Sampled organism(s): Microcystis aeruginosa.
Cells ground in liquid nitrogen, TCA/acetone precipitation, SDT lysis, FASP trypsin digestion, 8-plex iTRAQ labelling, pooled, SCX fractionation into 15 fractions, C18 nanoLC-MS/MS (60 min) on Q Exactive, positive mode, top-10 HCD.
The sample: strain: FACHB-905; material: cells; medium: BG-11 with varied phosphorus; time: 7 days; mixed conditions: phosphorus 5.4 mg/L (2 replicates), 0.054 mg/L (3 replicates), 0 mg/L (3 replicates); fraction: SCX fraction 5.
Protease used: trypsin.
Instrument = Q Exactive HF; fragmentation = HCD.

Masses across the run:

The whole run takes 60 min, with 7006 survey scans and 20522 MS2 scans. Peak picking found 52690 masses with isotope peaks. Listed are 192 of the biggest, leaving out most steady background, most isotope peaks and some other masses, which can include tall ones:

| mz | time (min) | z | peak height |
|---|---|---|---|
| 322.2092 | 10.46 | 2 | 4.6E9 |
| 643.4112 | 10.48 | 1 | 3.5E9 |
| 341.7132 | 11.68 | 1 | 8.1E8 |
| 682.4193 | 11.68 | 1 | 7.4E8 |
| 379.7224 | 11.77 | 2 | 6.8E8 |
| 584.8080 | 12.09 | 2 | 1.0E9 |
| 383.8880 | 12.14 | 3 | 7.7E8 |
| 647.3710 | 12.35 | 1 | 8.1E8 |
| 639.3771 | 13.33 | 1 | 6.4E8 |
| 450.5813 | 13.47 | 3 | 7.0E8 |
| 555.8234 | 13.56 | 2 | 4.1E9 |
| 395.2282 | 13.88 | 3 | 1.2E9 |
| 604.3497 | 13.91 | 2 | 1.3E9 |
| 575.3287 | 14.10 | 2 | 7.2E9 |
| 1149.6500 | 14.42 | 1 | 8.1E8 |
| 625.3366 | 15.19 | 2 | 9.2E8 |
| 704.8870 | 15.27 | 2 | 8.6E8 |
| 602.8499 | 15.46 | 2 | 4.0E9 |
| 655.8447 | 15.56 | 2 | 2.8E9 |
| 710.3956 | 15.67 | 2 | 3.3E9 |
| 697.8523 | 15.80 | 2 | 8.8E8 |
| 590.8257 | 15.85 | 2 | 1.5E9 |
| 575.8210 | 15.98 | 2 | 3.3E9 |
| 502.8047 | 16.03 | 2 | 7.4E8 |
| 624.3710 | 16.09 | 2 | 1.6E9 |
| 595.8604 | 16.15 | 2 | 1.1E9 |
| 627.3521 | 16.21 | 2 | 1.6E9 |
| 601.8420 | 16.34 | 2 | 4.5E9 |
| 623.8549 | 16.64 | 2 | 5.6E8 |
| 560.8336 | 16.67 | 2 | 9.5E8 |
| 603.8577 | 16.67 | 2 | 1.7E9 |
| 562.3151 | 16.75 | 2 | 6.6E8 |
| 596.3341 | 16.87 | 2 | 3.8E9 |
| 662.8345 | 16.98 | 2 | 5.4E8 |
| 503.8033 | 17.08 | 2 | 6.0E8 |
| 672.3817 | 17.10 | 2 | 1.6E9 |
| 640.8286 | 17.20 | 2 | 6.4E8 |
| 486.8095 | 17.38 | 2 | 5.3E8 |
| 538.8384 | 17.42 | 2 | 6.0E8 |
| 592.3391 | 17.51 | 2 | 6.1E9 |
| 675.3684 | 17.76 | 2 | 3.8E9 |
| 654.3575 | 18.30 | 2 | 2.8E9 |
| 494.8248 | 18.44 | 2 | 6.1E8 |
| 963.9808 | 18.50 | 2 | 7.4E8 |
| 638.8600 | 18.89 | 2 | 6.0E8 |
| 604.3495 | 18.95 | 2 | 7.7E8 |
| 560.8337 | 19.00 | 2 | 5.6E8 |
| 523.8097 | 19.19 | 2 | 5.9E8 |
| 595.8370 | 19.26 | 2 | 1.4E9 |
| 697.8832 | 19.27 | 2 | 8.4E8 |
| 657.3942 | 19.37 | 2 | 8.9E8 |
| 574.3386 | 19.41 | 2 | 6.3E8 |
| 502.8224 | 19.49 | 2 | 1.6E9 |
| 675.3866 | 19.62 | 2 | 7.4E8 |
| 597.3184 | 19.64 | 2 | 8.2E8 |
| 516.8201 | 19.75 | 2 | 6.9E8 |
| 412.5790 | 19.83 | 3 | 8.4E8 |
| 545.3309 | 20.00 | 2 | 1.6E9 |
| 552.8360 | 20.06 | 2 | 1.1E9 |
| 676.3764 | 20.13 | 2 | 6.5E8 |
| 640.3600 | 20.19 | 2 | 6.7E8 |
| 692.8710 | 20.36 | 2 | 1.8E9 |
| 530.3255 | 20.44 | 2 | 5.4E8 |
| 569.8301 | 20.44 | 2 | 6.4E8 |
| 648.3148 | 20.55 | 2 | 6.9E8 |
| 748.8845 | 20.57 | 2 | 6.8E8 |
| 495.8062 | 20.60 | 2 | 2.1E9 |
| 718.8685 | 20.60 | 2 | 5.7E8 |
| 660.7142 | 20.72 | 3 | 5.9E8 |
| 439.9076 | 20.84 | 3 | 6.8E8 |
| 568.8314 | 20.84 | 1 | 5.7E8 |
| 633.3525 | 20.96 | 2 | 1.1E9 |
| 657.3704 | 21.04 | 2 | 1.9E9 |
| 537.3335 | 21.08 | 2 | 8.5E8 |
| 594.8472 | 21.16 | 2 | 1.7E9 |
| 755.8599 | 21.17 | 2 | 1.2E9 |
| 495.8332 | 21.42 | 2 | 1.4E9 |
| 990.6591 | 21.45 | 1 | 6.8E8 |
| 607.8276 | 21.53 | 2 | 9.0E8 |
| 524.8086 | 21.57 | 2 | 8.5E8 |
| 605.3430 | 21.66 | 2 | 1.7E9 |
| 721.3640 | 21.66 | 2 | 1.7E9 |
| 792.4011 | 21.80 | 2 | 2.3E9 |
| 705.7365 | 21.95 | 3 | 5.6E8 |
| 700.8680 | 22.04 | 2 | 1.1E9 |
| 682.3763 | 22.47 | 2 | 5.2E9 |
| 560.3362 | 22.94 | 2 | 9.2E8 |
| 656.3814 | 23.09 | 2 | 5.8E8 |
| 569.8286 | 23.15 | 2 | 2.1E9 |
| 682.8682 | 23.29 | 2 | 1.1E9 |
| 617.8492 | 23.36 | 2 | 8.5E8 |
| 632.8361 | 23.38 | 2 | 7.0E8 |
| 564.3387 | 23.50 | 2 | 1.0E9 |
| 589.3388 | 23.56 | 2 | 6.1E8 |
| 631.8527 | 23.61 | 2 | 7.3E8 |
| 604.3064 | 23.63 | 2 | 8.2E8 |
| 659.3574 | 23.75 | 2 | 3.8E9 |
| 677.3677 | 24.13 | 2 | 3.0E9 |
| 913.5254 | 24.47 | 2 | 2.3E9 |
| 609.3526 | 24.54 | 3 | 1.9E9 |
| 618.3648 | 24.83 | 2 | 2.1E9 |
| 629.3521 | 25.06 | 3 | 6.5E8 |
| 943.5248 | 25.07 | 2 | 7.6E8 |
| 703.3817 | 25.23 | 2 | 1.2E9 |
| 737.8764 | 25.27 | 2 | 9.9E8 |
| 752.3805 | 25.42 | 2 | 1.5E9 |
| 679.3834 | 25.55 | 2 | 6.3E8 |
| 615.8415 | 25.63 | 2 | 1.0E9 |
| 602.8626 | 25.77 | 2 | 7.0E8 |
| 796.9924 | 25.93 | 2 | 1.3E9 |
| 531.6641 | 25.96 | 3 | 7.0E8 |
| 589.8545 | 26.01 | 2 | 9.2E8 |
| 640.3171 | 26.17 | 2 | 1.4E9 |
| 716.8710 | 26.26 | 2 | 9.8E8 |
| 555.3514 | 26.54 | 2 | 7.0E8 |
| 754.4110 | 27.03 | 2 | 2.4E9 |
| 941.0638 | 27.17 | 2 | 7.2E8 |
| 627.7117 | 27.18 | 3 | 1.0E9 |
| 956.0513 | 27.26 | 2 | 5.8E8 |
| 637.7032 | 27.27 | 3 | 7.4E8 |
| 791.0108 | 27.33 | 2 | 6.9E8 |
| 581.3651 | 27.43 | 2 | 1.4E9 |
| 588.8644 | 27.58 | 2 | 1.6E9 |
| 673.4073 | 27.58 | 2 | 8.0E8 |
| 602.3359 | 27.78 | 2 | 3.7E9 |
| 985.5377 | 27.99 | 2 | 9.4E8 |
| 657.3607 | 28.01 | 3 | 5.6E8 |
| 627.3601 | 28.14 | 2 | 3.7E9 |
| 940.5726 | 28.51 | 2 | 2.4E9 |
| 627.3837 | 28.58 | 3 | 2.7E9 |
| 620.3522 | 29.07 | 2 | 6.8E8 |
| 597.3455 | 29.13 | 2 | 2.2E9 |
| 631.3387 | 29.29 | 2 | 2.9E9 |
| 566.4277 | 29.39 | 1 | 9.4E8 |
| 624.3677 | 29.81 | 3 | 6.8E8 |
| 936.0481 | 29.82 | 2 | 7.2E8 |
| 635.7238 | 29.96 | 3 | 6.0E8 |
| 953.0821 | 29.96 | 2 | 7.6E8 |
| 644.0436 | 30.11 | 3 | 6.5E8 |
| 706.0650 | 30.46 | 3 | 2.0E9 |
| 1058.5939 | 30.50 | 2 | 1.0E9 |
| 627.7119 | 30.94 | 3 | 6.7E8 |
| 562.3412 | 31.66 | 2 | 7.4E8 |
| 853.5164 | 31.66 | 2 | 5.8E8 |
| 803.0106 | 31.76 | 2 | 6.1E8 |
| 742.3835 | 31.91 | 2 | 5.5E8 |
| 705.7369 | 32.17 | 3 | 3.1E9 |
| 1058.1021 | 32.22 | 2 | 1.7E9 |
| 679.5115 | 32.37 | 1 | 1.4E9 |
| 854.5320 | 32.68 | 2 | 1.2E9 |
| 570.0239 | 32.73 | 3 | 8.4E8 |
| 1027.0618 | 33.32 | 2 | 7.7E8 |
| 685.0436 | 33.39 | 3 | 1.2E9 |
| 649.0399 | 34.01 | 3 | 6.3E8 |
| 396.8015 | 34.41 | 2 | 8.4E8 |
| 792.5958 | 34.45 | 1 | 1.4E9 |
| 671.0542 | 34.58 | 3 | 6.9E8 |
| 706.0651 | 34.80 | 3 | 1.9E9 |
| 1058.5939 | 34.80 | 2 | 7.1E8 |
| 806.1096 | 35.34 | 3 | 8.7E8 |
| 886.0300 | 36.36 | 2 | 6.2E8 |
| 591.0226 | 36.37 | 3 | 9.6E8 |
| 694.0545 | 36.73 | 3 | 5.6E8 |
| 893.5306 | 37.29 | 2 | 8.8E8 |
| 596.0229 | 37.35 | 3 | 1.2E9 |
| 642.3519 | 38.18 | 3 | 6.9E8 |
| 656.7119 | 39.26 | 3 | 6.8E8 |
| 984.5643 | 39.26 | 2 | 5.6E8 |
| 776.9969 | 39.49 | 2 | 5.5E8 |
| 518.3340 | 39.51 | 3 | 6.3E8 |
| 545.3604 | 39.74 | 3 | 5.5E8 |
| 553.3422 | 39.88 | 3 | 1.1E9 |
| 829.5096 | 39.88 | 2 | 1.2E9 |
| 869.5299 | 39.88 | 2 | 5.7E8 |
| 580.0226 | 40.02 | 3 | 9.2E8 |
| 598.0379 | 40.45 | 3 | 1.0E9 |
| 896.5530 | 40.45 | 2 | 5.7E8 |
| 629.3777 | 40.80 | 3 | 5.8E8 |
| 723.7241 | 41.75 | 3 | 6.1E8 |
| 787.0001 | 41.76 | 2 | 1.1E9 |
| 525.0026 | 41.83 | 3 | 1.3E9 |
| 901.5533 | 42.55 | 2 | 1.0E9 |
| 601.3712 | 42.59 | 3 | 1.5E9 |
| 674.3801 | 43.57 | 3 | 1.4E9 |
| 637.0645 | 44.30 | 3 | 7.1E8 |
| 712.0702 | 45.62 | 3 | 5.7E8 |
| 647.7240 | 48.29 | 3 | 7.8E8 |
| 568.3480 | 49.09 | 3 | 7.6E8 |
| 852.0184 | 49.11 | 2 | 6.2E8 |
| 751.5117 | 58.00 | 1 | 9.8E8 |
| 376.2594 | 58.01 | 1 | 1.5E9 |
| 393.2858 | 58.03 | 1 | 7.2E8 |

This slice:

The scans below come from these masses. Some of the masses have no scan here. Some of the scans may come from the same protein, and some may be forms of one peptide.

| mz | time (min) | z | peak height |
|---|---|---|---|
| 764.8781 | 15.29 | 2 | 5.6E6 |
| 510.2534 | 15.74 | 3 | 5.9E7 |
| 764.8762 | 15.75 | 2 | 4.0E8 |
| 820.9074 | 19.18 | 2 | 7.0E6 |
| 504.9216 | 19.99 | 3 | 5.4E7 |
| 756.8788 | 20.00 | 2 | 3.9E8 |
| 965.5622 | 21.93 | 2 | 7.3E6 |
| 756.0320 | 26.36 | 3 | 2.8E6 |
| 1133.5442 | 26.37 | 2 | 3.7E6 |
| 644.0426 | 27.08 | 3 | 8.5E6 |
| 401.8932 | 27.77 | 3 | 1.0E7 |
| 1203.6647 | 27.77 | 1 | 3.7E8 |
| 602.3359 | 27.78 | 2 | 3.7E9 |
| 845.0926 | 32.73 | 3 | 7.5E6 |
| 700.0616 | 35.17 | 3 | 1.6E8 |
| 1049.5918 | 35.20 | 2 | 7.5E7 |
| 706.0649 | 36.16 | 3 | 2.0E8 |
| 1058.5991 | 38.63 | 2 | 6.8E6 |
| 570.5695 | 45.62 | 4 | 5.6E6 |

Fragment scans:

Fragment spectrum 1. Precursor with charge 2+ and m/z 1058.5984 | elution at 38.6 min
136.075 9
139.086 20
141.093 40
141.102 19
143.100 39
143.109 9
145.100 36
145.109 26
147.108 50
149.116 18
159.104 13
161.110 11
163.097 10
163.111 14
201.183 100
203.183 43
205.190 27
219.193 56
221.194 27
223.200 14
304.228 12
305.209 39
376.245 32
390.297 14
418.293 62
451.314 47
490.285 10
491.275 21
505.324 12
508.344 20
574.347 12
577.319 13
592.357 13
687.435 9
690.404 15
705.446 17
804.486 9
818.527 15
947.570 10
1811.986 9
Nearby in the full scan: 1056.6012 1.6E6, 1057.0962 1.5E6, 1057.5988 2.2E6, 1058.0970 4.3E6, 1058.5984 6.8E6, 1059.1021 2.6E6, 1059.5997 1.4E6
Fragment annotation: none made
Proposed peptide: unassigned

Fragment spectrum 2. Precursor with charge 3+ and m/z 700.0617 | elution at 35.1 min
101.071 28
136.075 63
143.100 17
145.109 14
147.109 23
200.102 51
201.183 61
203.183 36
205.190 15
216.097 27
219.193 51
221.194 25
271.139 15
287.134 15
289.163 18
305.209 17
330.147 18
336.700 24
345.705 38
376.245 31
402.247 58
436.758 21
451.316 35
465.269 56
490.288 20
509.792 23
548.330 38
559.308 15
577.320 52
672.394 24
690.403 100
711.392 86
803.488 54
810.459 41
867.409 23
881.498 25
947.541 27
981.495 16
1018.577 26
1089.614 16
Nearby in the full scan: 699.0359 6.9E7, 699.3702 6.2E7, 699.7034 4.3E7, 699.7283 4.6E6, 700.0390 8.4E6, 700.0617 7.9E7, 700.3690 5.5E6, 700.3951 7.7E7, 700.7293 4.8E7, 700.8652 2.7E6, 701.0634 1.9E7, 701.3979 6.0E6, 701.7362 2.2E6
Fragment annotation: y1 +K(+304.21) (451.316) | y2 +N(-17.03) (548.330) | y3 +Y (711.392) | y4 +V (810.459) | y5 +A (881.498) | b1 +(+304.21)-A (376.245) | b2 +N (490.288) | b3 +S (577.320) | b4 +L (690.403) | b5 +I (803.488) | b7 +SG (947.541) | b8 +A (1018.577) | b9 +A (1089.614) | b3-H2O (559.308) | b4-H2O (672.394) | int. AQ (200.102) | int. SGA (216.097) | int. AAQ (271.139) | int. SGAA (287.134) | immonium Q (101.071) | immonium Y (136.075) | intact tag (305.209)
Proposed peptide: (+304.21)-ANSLISGAAQAVYN(-17.03)K(+304.21)
Estimated confidence: 75%
Alternative assignments: something else, probability 25%
Source protein: Phycocyanin alpha subunit (cpcA1, B0JHB6), if the peptide is right

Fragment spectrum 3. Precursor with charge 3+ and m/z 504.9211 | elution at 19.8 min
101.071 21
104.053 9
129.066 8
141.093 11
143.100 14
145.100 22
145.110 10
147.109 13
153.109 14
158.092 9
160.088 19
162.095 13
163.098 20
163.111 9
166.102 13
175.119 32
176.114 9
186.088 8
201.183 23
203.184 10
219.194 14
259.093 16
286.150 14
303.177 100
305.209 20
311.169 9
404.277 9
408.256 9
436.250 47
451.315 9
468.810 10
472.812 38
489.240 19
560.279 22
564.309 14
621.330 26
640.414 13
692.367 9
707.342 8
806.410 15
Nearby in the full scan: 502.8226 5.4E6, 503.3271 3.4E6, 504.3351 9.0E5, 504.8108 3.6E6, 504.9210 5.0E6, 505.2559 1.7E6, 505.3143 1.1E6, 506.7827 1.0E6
Fragment annotation: y1 +R (175.119) | y2 +Q (303.177) | y4 +AD (489.240) | y5 +A (560.279) | y6 +F (707.342) | b1 +(+304.21)-M (436.250) | b2 +Q (564.309) | b3 +G (621.330) | b4 +A (692.367) | b5 +N (806.410) | y1-NH3 (158.092) | y2-NH3 (286.150) | a1 (408.256) | int. GA (129.066) | int. QG (186.088) | immonium Q (101.071) | immonium M (104.053) | intact tag (305.209)
Proposed peptide: (+304.21)-MQGANFAADQR
Estimated confidence: 99%
Alternative assignments: nothing close
Source protein: Phycocyanin alpha subunit (cpcA1, B0JHB6)

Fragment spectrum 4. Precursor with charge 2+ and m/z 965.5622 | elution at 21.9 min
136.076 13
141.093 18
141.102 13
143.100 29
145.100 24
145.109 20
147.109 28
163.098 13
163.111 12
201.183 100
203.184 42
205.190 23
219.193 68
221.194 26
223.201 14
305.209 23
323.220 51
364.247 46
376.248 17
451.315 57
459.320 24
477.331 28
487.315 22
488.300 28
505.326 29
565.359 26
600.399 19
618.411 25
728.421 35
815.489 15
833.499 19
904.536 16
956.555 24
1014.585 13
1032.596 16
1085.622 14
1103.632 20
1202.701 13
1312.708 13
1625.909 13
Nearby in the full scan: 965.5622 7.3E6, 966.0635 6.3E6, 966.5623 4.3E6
Fragment annotation: y1 +K(+304.21) (451.315) | y2 +N (565.359) | y3 +Y (728.421) | y10 (1312.708) | b2 +(+304.21)-SL (505.326) | b3 +I (618.411) | b6 +SGA (833.499) | b7 +A (904.536) | b8 +Q (1032.596) | b9 +A (1103.632) | b10 +V (1202.701) | b2-H2O (487.315) | b3-H2O (600.399) | b6-H2O (815.489) | b8-H2O (1014.585) | b9-H2O (1085.622) | a1 (364.247) | a2 (477.331) | parent-H2O²⁺ (956.555) | immonium Y (136.076) | intact tag (305.209)
Proposed peptide: (+304.21)-SLISGAAQAVYNK(+304.21)
Estimated confidence: 99%
Alternative assignments: nothing close
Source protein: Phycocyanin alpha subunit (cpcA1, B0JHB6)

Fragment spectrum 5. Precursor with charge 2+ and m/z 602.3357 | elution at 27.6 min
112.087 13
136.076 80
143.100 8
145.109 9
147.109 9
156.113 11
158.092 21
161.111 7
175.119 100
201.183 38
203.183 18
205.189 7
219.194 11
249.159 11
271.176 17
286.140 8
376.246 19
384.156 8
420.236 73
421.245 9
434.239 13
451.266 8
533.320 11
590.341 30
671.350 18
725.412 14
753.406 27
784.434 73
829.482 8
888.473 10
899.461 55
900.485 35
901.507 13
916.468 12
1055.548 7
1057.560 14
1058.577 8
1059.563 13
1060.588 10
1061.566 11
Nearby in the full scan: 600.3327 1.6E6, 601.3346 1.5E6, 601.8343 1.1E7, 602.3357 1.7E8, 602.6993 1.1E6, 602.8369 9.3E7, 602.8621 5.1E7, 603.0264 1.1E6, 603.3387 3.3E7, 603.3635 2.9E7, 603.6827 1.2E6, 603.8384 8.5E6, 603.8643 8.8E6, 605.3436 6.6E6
Fragment annotation: y1 +R (175.119) | y3 +YL (451.266) | y5 +GY (671.350) | y6 +I (784.434) | b1 +(+304.21)-D (420.236) | b2 +I (533.320) | b3 +G (590.341) | b4 +Y (753.406) | b5 +Y (916.468) | y1-NH3 (158.092) | y2-NH3 (271.176) | y3-NH3 (434.239) | a4 (725.412) | a5 (888.473) | int. GYY (384.156) | immonium R-NH3 (112.087) | immonium Y (136.076)
Proposed peptide: (+304.21)-DIGYYLR
Estimated confidence: 95%
Alternative assignments: nothing close
Source protein: Phycocyanin alpha subunit (cpcA1, B0JHB6)

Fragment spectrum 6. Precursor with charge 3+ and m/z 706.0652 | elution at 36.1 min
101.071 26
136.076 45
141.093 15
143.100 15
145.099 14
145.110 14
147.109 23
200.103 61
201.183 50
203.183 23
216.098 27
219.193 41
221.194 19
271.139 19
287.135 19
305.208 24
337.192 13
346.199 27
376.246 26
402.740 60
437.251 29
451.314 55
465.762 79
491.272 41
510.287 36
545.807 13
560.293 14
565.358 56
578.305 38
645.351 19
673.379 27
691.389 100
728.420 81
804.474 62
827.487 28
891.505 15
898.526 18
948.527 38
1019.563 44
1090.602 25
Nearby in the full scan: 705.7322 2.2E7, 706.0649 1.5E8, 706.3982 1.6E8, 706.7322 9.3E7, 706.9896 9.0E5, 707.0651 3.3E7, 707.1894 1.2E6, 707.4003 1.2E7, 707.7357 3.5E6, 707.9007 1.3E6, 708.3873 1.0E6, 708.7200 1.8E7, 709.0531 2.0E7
Against scan 4, this peptide measures about 186.06 Da heavier. Shared peaks include that scan's y1, y2 and y3. Shifted by that mass: that scan's b2 to 691.389 (b4 here), b3 to 804.474 (b5 here), b6 to 1019.563 (b8 here), b7 to 1090.602 (b9 here).
Fragment annotation: y1 +K(+304.21) (451.314) | y2 +N (565.358) | y3 +Y (728.420) | y4 +V (827.487) | y5 +A (898.526) | b1 +(+304.21)-A (376.246) | b2 +N(+0.98) (491.272) | b3 +S (578.305) | b4 +L (691.389) | b5 +I (804.474) | b6 +S (891.505) | b7 +G (948.527) | b8 +A (1019.563) | b9 +A (1090.602) | b3-H2O (560.293) | b4-H2O (673.379) | int. AQ (200.103) | int. SGA (216.098) | int. AAQ (271.139) | int. SGAA (287.135) | immonium Q (101.071) | immonium Y (136.076) | intact tag (305.208)
Proposed peptide: (+304.21)-AN(+0.98)SLISGAAQAVYNK(+304.21)
Estimated confidence: 99%
Alternative assignments: nothing close
Source protein: Phycocyanin alpha subunit (cpcA1, B0JHB6)

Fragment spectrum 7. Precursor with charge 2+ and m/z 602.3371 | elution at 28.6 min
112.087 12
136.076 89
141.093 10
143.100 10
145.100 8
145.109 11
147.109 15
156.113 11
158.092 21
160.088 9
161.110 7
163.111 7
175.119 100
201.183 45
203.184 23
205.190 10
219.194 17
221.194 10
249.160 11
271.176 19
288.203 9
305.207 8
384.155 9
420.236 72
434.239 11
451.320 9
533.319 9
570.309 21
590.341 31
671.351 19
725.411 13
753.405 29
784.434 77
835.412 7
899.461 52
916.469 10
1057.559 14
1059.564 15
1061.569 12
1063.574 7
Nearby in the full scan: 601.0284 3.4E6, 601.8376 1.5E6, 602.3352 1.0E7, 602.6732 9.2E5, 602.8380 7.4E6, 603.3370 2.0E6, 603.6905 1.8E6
Same precursor as scan 5. Recurring here: that scan's b1, b2, b3, b4, b5, y1, y5 and y6.
Fragment annotation: y1 +R (175.119) | y2 +L (288.203) | y5 +GYY (671.351) | y6 +I (784.434) | b1 +(+304.21)-D (420.236) | b2 +I (533.319) | b3 +G (590.341) | b4 +Y (753.405) | b5 +Y (916.469) | y1-NH3 (158.092) | y2-NH3 (271.176) | y3-NH3 (434.239) | a4 (725.411) | int. GYY (384.155) | immonium R-NH3 (112.087) | immonium Y (136.076)
Proposed peptide: (+304.21)-DIGYYLR
Estimated confidence: 95%
Alternative assignments: nothing close
Source protein: Phycocyanin alpha subunit (cpcA1, B0JHB6)

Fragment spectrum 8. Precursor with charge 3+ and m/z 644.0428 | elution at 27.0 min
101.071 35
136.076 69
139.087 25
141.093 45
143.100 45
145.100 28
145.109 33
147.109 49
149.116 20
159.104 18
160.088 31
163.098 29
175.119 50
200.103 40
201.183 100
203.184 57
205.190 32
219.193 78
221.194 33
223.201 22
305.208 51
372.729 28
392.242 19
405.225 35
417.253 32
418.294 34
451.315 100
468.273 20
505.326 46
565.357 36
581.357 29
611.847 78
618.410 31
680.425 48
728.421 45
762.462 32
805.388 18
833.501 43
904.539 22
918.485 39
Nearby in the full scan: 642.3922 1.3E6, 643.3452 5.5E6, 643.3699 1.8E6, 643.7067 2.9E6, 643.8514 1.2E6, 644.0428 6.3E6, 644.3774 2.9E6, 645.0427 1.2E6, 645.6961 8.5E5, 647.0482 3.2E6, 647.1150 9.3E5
The same neutral mass as scan 4, in a different charge state, but 5 min later. Shared peaks include that scan's b2, b3, b6, b7, y1, y2 and y3.
Fragment annotation: y1 +K(+304.21) (451.315) | y2 +N (565.357) | y3 +Y (728.421) | b1 +(+304.21)-S (392.242) | b2 +L (505.326) | b3 +I (618.410) | b5 +SG (762.462) | b6 +A (833.501) | b7 +A (904.539) | int. GAA (200.103) | immonium Q (101.071) | immonium Y (136.076) | intact tag (305.208)
Proposed peptide: (+304.21)-SLISGAAQAVYNK(+304.21)
Estimated confidence: 99%
Alternative assignments: nothing close
Source protein: Phycocyanin alpha subunit (cpcA1, B0JHB6)

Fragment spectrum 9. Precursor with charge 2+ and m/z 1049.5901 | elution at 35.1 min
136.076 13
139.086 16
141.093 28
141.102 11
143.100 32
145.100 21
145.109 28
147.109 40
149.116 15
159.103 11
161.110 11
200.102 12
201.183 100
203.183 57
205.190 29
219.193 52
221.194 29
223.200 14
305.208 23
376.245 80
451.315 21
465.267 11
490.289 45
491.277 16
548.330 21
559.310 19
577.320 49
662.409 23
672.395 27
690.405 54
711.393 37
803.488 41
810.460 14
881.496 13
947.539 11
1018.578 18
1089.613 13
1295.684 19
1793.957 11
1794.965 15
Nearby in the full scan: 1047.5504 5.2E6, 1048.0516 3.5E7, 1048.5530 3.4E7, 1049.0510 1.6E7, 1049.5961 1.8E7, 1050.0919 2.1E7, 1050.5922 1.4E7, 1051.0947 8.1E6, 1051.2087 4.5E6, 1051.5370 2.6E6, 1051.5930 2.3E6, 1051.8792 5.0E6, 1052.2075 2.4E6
Fragment annotation: y1 +K(+304.21) (451.315) | y2 +N(-17.03) (548.330) | y3 +Y (711.393) | y4 +V (810.460) | y5 +A (881.496) | y10 (1295.684) | b1 +(+304.21)-A (376.245) | b2 +N (490.289) | b3 +S (577.320) | b4 +L (690.405) | b5 +I (803.488) | b7 +SG (947.539) | b8 +A (1018.578) | b9 +A (1089.613) | b3-H2O (559.310) | b4-H2O (672.395) | a4 (662.409) | int. AQ (200.102) | immonium Y (136.076) | intact tag (305.208)
Proposed peptide: (+304.21)-ANSLISGAAQAVYN(-17.03)K(+304.21)
Estimated confidence: 75%
Alternative assignments: something else, probability 25%
Source protein: Phycocyanin alpha subunit (cpcA1, B0JHB6), if the peptide is right

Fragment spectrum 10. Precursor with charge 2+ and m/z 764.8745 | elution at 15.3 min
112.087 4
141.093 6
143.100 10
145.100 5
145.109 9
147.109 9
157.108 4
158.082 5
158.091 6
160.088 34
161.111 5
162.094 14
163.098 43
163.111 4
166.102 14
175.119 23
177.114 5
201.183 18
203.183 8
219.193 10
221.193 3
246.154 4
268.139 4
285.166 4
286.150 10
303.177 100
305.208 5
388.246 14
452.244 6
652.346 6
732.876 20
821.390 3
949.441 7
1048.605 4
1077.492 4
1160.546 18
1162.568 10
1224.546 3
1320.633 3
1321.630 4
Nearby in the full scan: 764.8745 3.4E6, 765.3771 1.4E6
Against scan 3, the neutral mass is about 15.99 Da heavier. Recurring here: scan 3's y1 and y2. Shifted by that mass: that scan's b1 to 452.244.
Fragment annotation: y1 +R (175.119) | y2 +Q (303.177) | y7 (821.390) | y9 +GA (949.441) | y10 +Q (1077.492) | b1 +(+304.21)-M(+15.99) (452.244) | y1-H2O (157.108) | y1-NH3 (158.091) | y2-H2O (285.166) | y2-NH3 (286.150) | b9-CH4SO (1162.568) | parent-CH4SO²⁺ (732.876) | immonium R-NH3 (112.087) | intact tag (305.208)
Proposed peptide: (+304.21)-M(+15.99)QGANFAADQR
Estimated confidence: 99%
Alternative assignments: nothing close
Source protein: Phycocyanin alpha subunit (cpcA1, B0JHB6)

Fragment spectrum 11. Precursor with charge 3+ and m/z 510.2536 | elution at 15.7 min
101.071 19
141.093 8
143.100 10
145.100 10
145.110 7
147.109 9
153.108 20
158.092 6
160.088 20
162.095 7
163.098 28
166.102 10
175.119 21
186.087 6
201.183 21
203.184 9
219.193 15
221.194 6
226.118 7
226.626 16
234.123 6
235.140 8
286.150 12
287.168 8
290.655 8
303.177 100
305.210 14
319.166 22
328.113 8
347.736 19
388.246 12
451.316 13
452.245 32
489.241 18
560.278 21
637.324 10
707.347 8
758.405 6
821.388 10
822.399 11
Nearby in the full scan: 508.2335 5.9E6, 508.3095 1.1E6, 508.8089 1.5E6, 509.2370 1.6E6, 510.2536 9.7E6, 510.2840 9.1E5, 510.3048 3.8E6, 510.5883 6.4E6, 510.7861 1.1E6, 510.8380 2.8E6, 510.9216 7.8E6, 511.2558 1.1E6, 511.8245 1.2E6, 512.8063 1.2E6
Same neutral mass as scan 10, in a different charge state and at about the same time. Recurring here: scan 10's b1, y1, y2 and y7.
Fragment annotation: y1 +R (175.119) | y2 +Q (303.177) | y4 +AD (489.241) | y5 +A (560.278) | y6 +F (707.347) | y7 +N (821.388) | b1 +(+304.21)-M(+15.99) (452.245) | b3 +QG (637.324) | b5 +AN (822.399) | y1-NH3 (158.092) | y2-NH3 (286.150) | b5-CH4SO (758.405) | int. QG (186.087) | immonium Q (101.071) | intact tag (305.210)
Proposed peptide: (+304.21)-M(+15.99)QGANFAADQR
Estimated confidence: 99%
Alternative assignments: nothing close
Source protein: Phycocyanin alpha subunit (cpcA1, B0JHB6)

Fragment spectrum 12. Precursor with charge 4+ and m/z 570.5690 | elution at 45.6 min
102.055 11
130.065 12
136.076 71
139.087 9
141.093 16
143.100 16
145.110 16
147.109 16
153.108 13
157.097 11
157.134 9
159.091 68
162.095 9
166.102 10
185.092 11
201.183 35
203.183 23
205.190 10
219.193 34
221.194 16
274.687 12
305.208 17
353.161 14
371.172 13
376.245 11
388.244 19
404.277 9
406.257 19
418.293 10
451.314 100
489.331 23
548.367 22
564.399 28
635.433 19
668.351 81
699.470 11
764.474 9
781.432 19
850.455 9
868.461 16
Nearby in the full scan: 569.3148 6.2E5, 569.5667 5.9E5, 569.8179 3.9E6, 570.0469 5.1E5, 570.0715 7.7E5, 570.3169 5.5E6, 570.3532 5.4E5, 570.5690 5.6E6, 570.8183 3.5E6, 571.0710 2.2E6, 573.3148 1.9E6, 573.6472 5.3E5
Fragment annotation: y1 +K(+304.21) (451.314) | y2 +L (564.399) | y3 +A (635.433) | y4 +E (764.474) | b1 +(+304.21)-T (406.257) | b3 +FD (668.351) | b4 +L (781.432) | b5 +S (868.461) | b5-H2O (850.455) | int. SP-CO (157.097) | int. SP (185.092) | immonium E (102.055) | immonium Y (136.076) | immonium W (159.091) | intact tag (305.208)
Proposed peptide: (+304.21)-TFDLSPSWYIEALK(+304.21) as its M+1 isotope
Estimated confidence: 99%
Alternative assignments: nothing close
Source protein: Phycocyanin alpha subunit (cpcA1, B0JHB6)

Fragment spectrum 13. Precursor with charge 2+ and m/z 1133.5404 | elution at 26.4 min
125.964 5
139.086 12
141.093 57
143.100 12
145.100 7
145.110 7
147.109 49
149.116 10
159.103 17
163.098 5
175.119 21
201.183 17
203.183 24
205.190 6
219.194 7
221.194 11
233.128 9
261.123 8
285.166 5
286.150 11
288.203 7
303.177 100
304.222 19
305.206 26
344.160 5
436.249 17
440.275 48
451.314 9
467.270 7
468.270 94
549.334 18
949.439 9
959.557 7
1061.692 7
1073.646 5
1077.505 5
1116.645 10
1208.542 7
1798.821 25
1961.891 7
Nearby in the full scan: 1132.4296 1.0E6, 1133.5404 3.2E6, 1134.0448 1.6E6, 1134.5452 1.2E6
Against scan 10, this peptide measures about 737.33 Da heavier. Shared peaks include scan 10's y1, y2, y9 and y10.
Fragment annotation: y1 +R (175.119) | y2 +Q (303.177) | y9 (949.439) | y10 +Q (1077.505) | y11 +M (1208.542) | y16 (1798.821) | b1 +(+304.21)-Y (468.270) | y2-H2O (285.166) | y2-NH3 (286.150) | a1 (440.275) | int. PY-CO (233.128) | int. PY (261.123)
Proposed peptide: (+304.21)-YPYTTQMQGANFAADQR
Estimated confidence: 90%
Alternative assignments: nothing close
Source protein: Phycocyanin alpha subunit (cpcA1, B0JHB6)

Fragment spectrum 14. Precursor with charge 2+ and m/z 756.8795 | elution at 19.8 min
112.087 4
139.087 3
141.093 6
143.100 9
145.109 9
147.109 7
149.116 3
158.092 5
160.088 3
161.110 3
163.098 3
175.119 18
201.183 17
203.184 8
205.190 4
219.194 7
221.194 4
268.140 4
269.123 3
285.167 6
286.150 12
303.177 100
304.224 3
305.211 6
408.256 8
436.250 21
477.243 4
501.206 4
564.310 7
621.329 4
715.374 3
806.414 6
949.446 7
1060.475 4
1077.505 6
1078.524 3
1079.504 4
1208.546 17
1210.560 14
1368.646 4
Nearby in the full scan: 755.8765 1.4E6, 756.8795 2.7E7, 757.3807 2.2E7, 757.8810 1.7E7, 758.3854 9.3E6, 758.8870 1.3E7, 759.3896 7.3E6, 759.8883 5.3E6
The same neutral mass as scan 3, at another charge and at about the same time. Recurring here: scan 3's b1, b2, b3, b5, y1 and y2.
Fragment annotation: y1 +R (175.119) | y2 +Q (303.177) | y9 (949.446) | y10 +Q (1077.505) | b1 +(+304.21)-M (436.250) | b2 +Q (564.310) | b3 +G (621.329) | b5 +AN (806.414) | b9 (1210.560) | y1-NH3 (158.092) | y2-H2O (285.167) | y2-NH3 (286.150) | y10-NH3 (1060.475) | b8-NH3 (1078.524) | a1 (408.256) | immonium R-NH3 (112.087) | intact tag (305.211)
Proposed peptide: (+304.21)-MQGANFAADQR
Estimated confidence: 99%
Alternative assignments: nothing close
Source protein: Phycocyanin alpha subunit (cpcA1, B0JHB6)

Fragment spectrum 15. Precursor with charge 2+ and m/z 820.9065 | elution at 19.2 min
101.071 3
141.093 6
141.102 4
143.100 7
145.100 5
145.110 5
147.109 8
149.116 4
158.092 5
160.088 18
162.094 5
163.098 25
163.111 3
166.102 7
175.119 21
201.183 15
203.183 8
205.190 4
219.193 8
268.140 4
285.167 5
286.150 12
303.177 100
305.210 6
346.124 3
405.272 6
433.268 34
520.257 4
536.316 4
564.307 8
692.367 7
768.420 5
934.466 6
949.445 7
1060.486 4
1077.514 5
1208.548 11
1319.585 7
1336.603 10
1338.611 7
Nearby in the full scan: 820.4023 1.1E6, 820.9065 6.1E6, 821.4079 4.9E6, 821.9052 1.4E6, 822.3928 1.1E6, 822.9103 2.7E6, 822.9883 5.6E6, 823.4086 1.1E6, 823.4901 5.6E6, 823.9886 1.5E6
Relative to scan 14, the neutral mass is about 128.05 Da heavier. Recurring here: scan 14's y1, y2, y9 and y10. Moved by the same mass: scan 14's b1 to 564.307 (b2 here), b2 to 692.367 (b3 here), b5 to 934.466 (b6 here).
Fragment annotation: y1 +R (175.119) | y2 +Q (303.177) | y9 (949.445) | y10 +Q (1077.514) | y11 +M (1208.548) | b1 +(+304.21)-Q (433.268) | b2 +M (564.307) | b3 +Q (692.367) | b6 +GAN (934.466) | y1-NH3 (158.092) | y2-H2O (285.167) | y2-NH3 (286.150) | y10-NH3 (1060.486) | a1 (405.272) | a2 (536.316) | immonium Q (101.071) | intact tag (305.210)
Proposed peptide: (+304.21)-QMQGANFAADQR
Estimated confidence: 99%
Alternative assignments: nothing close
Source protein: Phycocyanin alpha subunit (cpcA1, B0JHB6)

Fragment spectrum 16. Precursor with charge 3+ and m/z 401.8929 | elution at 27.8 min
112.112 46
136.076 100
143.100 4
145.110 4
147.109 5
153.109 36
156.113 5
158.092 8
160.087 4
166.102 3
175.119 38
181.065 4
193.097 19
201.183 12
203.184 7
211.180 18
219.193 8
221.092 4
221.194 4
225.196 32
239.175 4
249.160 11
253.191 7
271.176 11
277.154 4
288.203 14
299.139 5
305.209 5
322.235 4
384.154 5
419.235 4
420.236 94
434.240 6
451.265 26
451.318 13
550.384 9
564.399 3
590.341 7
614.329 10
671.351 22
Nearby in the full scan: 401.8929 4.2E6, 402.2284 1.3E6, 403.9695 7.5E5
Same neutral mass as scan 5, at another charge and at about the same time. The peaks in common include that scan's b1, b3, y1, y3 and y5.
Fragment annotation: y1 +R (175.119) | y2 +L (288.203) | y3 +Y (451.265) | y4 +Y (614.329) | y5 +G (671.351) | b1 +(+304.21)-D (420.236) | b3 +IG (590.341) | y1-NH3 (158.092) | y2-NH3 (271.176) | y3-NH3 (434.240) | int. GY-CO (193.097) | int. GY (221.092) | int. YL-CO (249.160) | int. YL (277.154) | int. GYY (384.154) | immonium Y (136.076)
Proposed peptide: (+304.21)-DIGYYLR
Estimated confidence: 95%
Alternative assignments: nothing close
Source protein: Phycocyanin alpha subunit (cpcA1, B0JHB6)

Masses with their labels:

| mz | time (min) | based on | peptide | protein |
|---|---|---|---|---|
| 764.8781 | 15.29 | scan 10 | (+304.21)-M(+15.99)QGANFAADQR | cpcA1 |
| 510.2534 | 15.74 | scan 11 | (+304.21)-M(+15.99)QGANFAADQR | cpcA1 |
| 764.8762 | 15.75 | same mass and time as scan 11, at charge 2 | (+304.21)-M(+15.99)QGANFAADQR | cpcA1 |
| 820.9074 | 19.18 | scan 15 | (+304.21)-QMQGANFAADQR | cpcA1 |
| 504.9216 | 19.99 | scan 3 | (+304.21)-MQGANFAADQR | cpcA1 |
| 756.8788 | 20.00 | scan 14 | (+304.21)-MQGANFAADQR | cpcA1 |
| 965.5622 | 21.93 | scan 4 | (+304.21)-SLISGAAQAVYNK(+304.21) | cpcA1 |
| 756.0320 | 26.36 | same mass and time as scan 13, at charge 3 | (+304.21)-YPYTTQMQGANFAADQR | cpcA1 |
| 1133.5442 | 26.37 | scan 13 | (+304.21)-YPYTTQMQGANFAADQR | cpcA1 |
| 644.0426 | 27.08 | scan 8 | (+304.21)-SLISGAAQAVYNK(+304.21) | cpcA1 |
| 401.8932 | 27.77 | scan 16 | (+304.21)-DIGYYLR | cpcA1 |
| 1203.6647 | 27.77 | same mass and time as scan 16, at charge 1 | (+304.21)-DIGYYLR | cpcA1 |
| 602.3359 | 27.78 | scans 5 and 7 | (+304.21)-DIGYYLR | cpcA1 |
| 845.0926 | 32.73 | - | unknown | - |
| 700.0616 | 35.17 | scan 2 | (+304.21)-ANSLISGAAQAVYN(-17.03)K(+304.21) (uncertain) | cpcA1, if the peptide is right |
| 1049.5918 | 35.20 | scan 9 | (+304.21)-ANSLISGAAQAVYN(-17.03)K(+304.21) (uncertain) | cpcA1, if the peptide is right |
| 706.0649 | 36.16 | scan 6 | (+304.21)-AN(+0.98)SLISGAAQAVYNK(+304.21) | cpcA1 |
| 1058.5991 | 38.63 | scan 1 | unknown | - |
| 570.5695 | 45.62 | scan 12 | (+304.21)-TFDLSPSWYIEALK(+304.21) as its M+1 isotope | cpcA1 |

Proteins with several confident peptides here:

- Scans 3, 4, 5, 6, 7, 8, 10, 11, 12, 13, 14, 15 and 16: 7 peptides of Phycocyanin alpha subunit (cpcA1, B0JHB6). These scans cover residues 48-79, 87-93 and 121-134 of its 162 residues. Scans 2 and 9 may belong here too.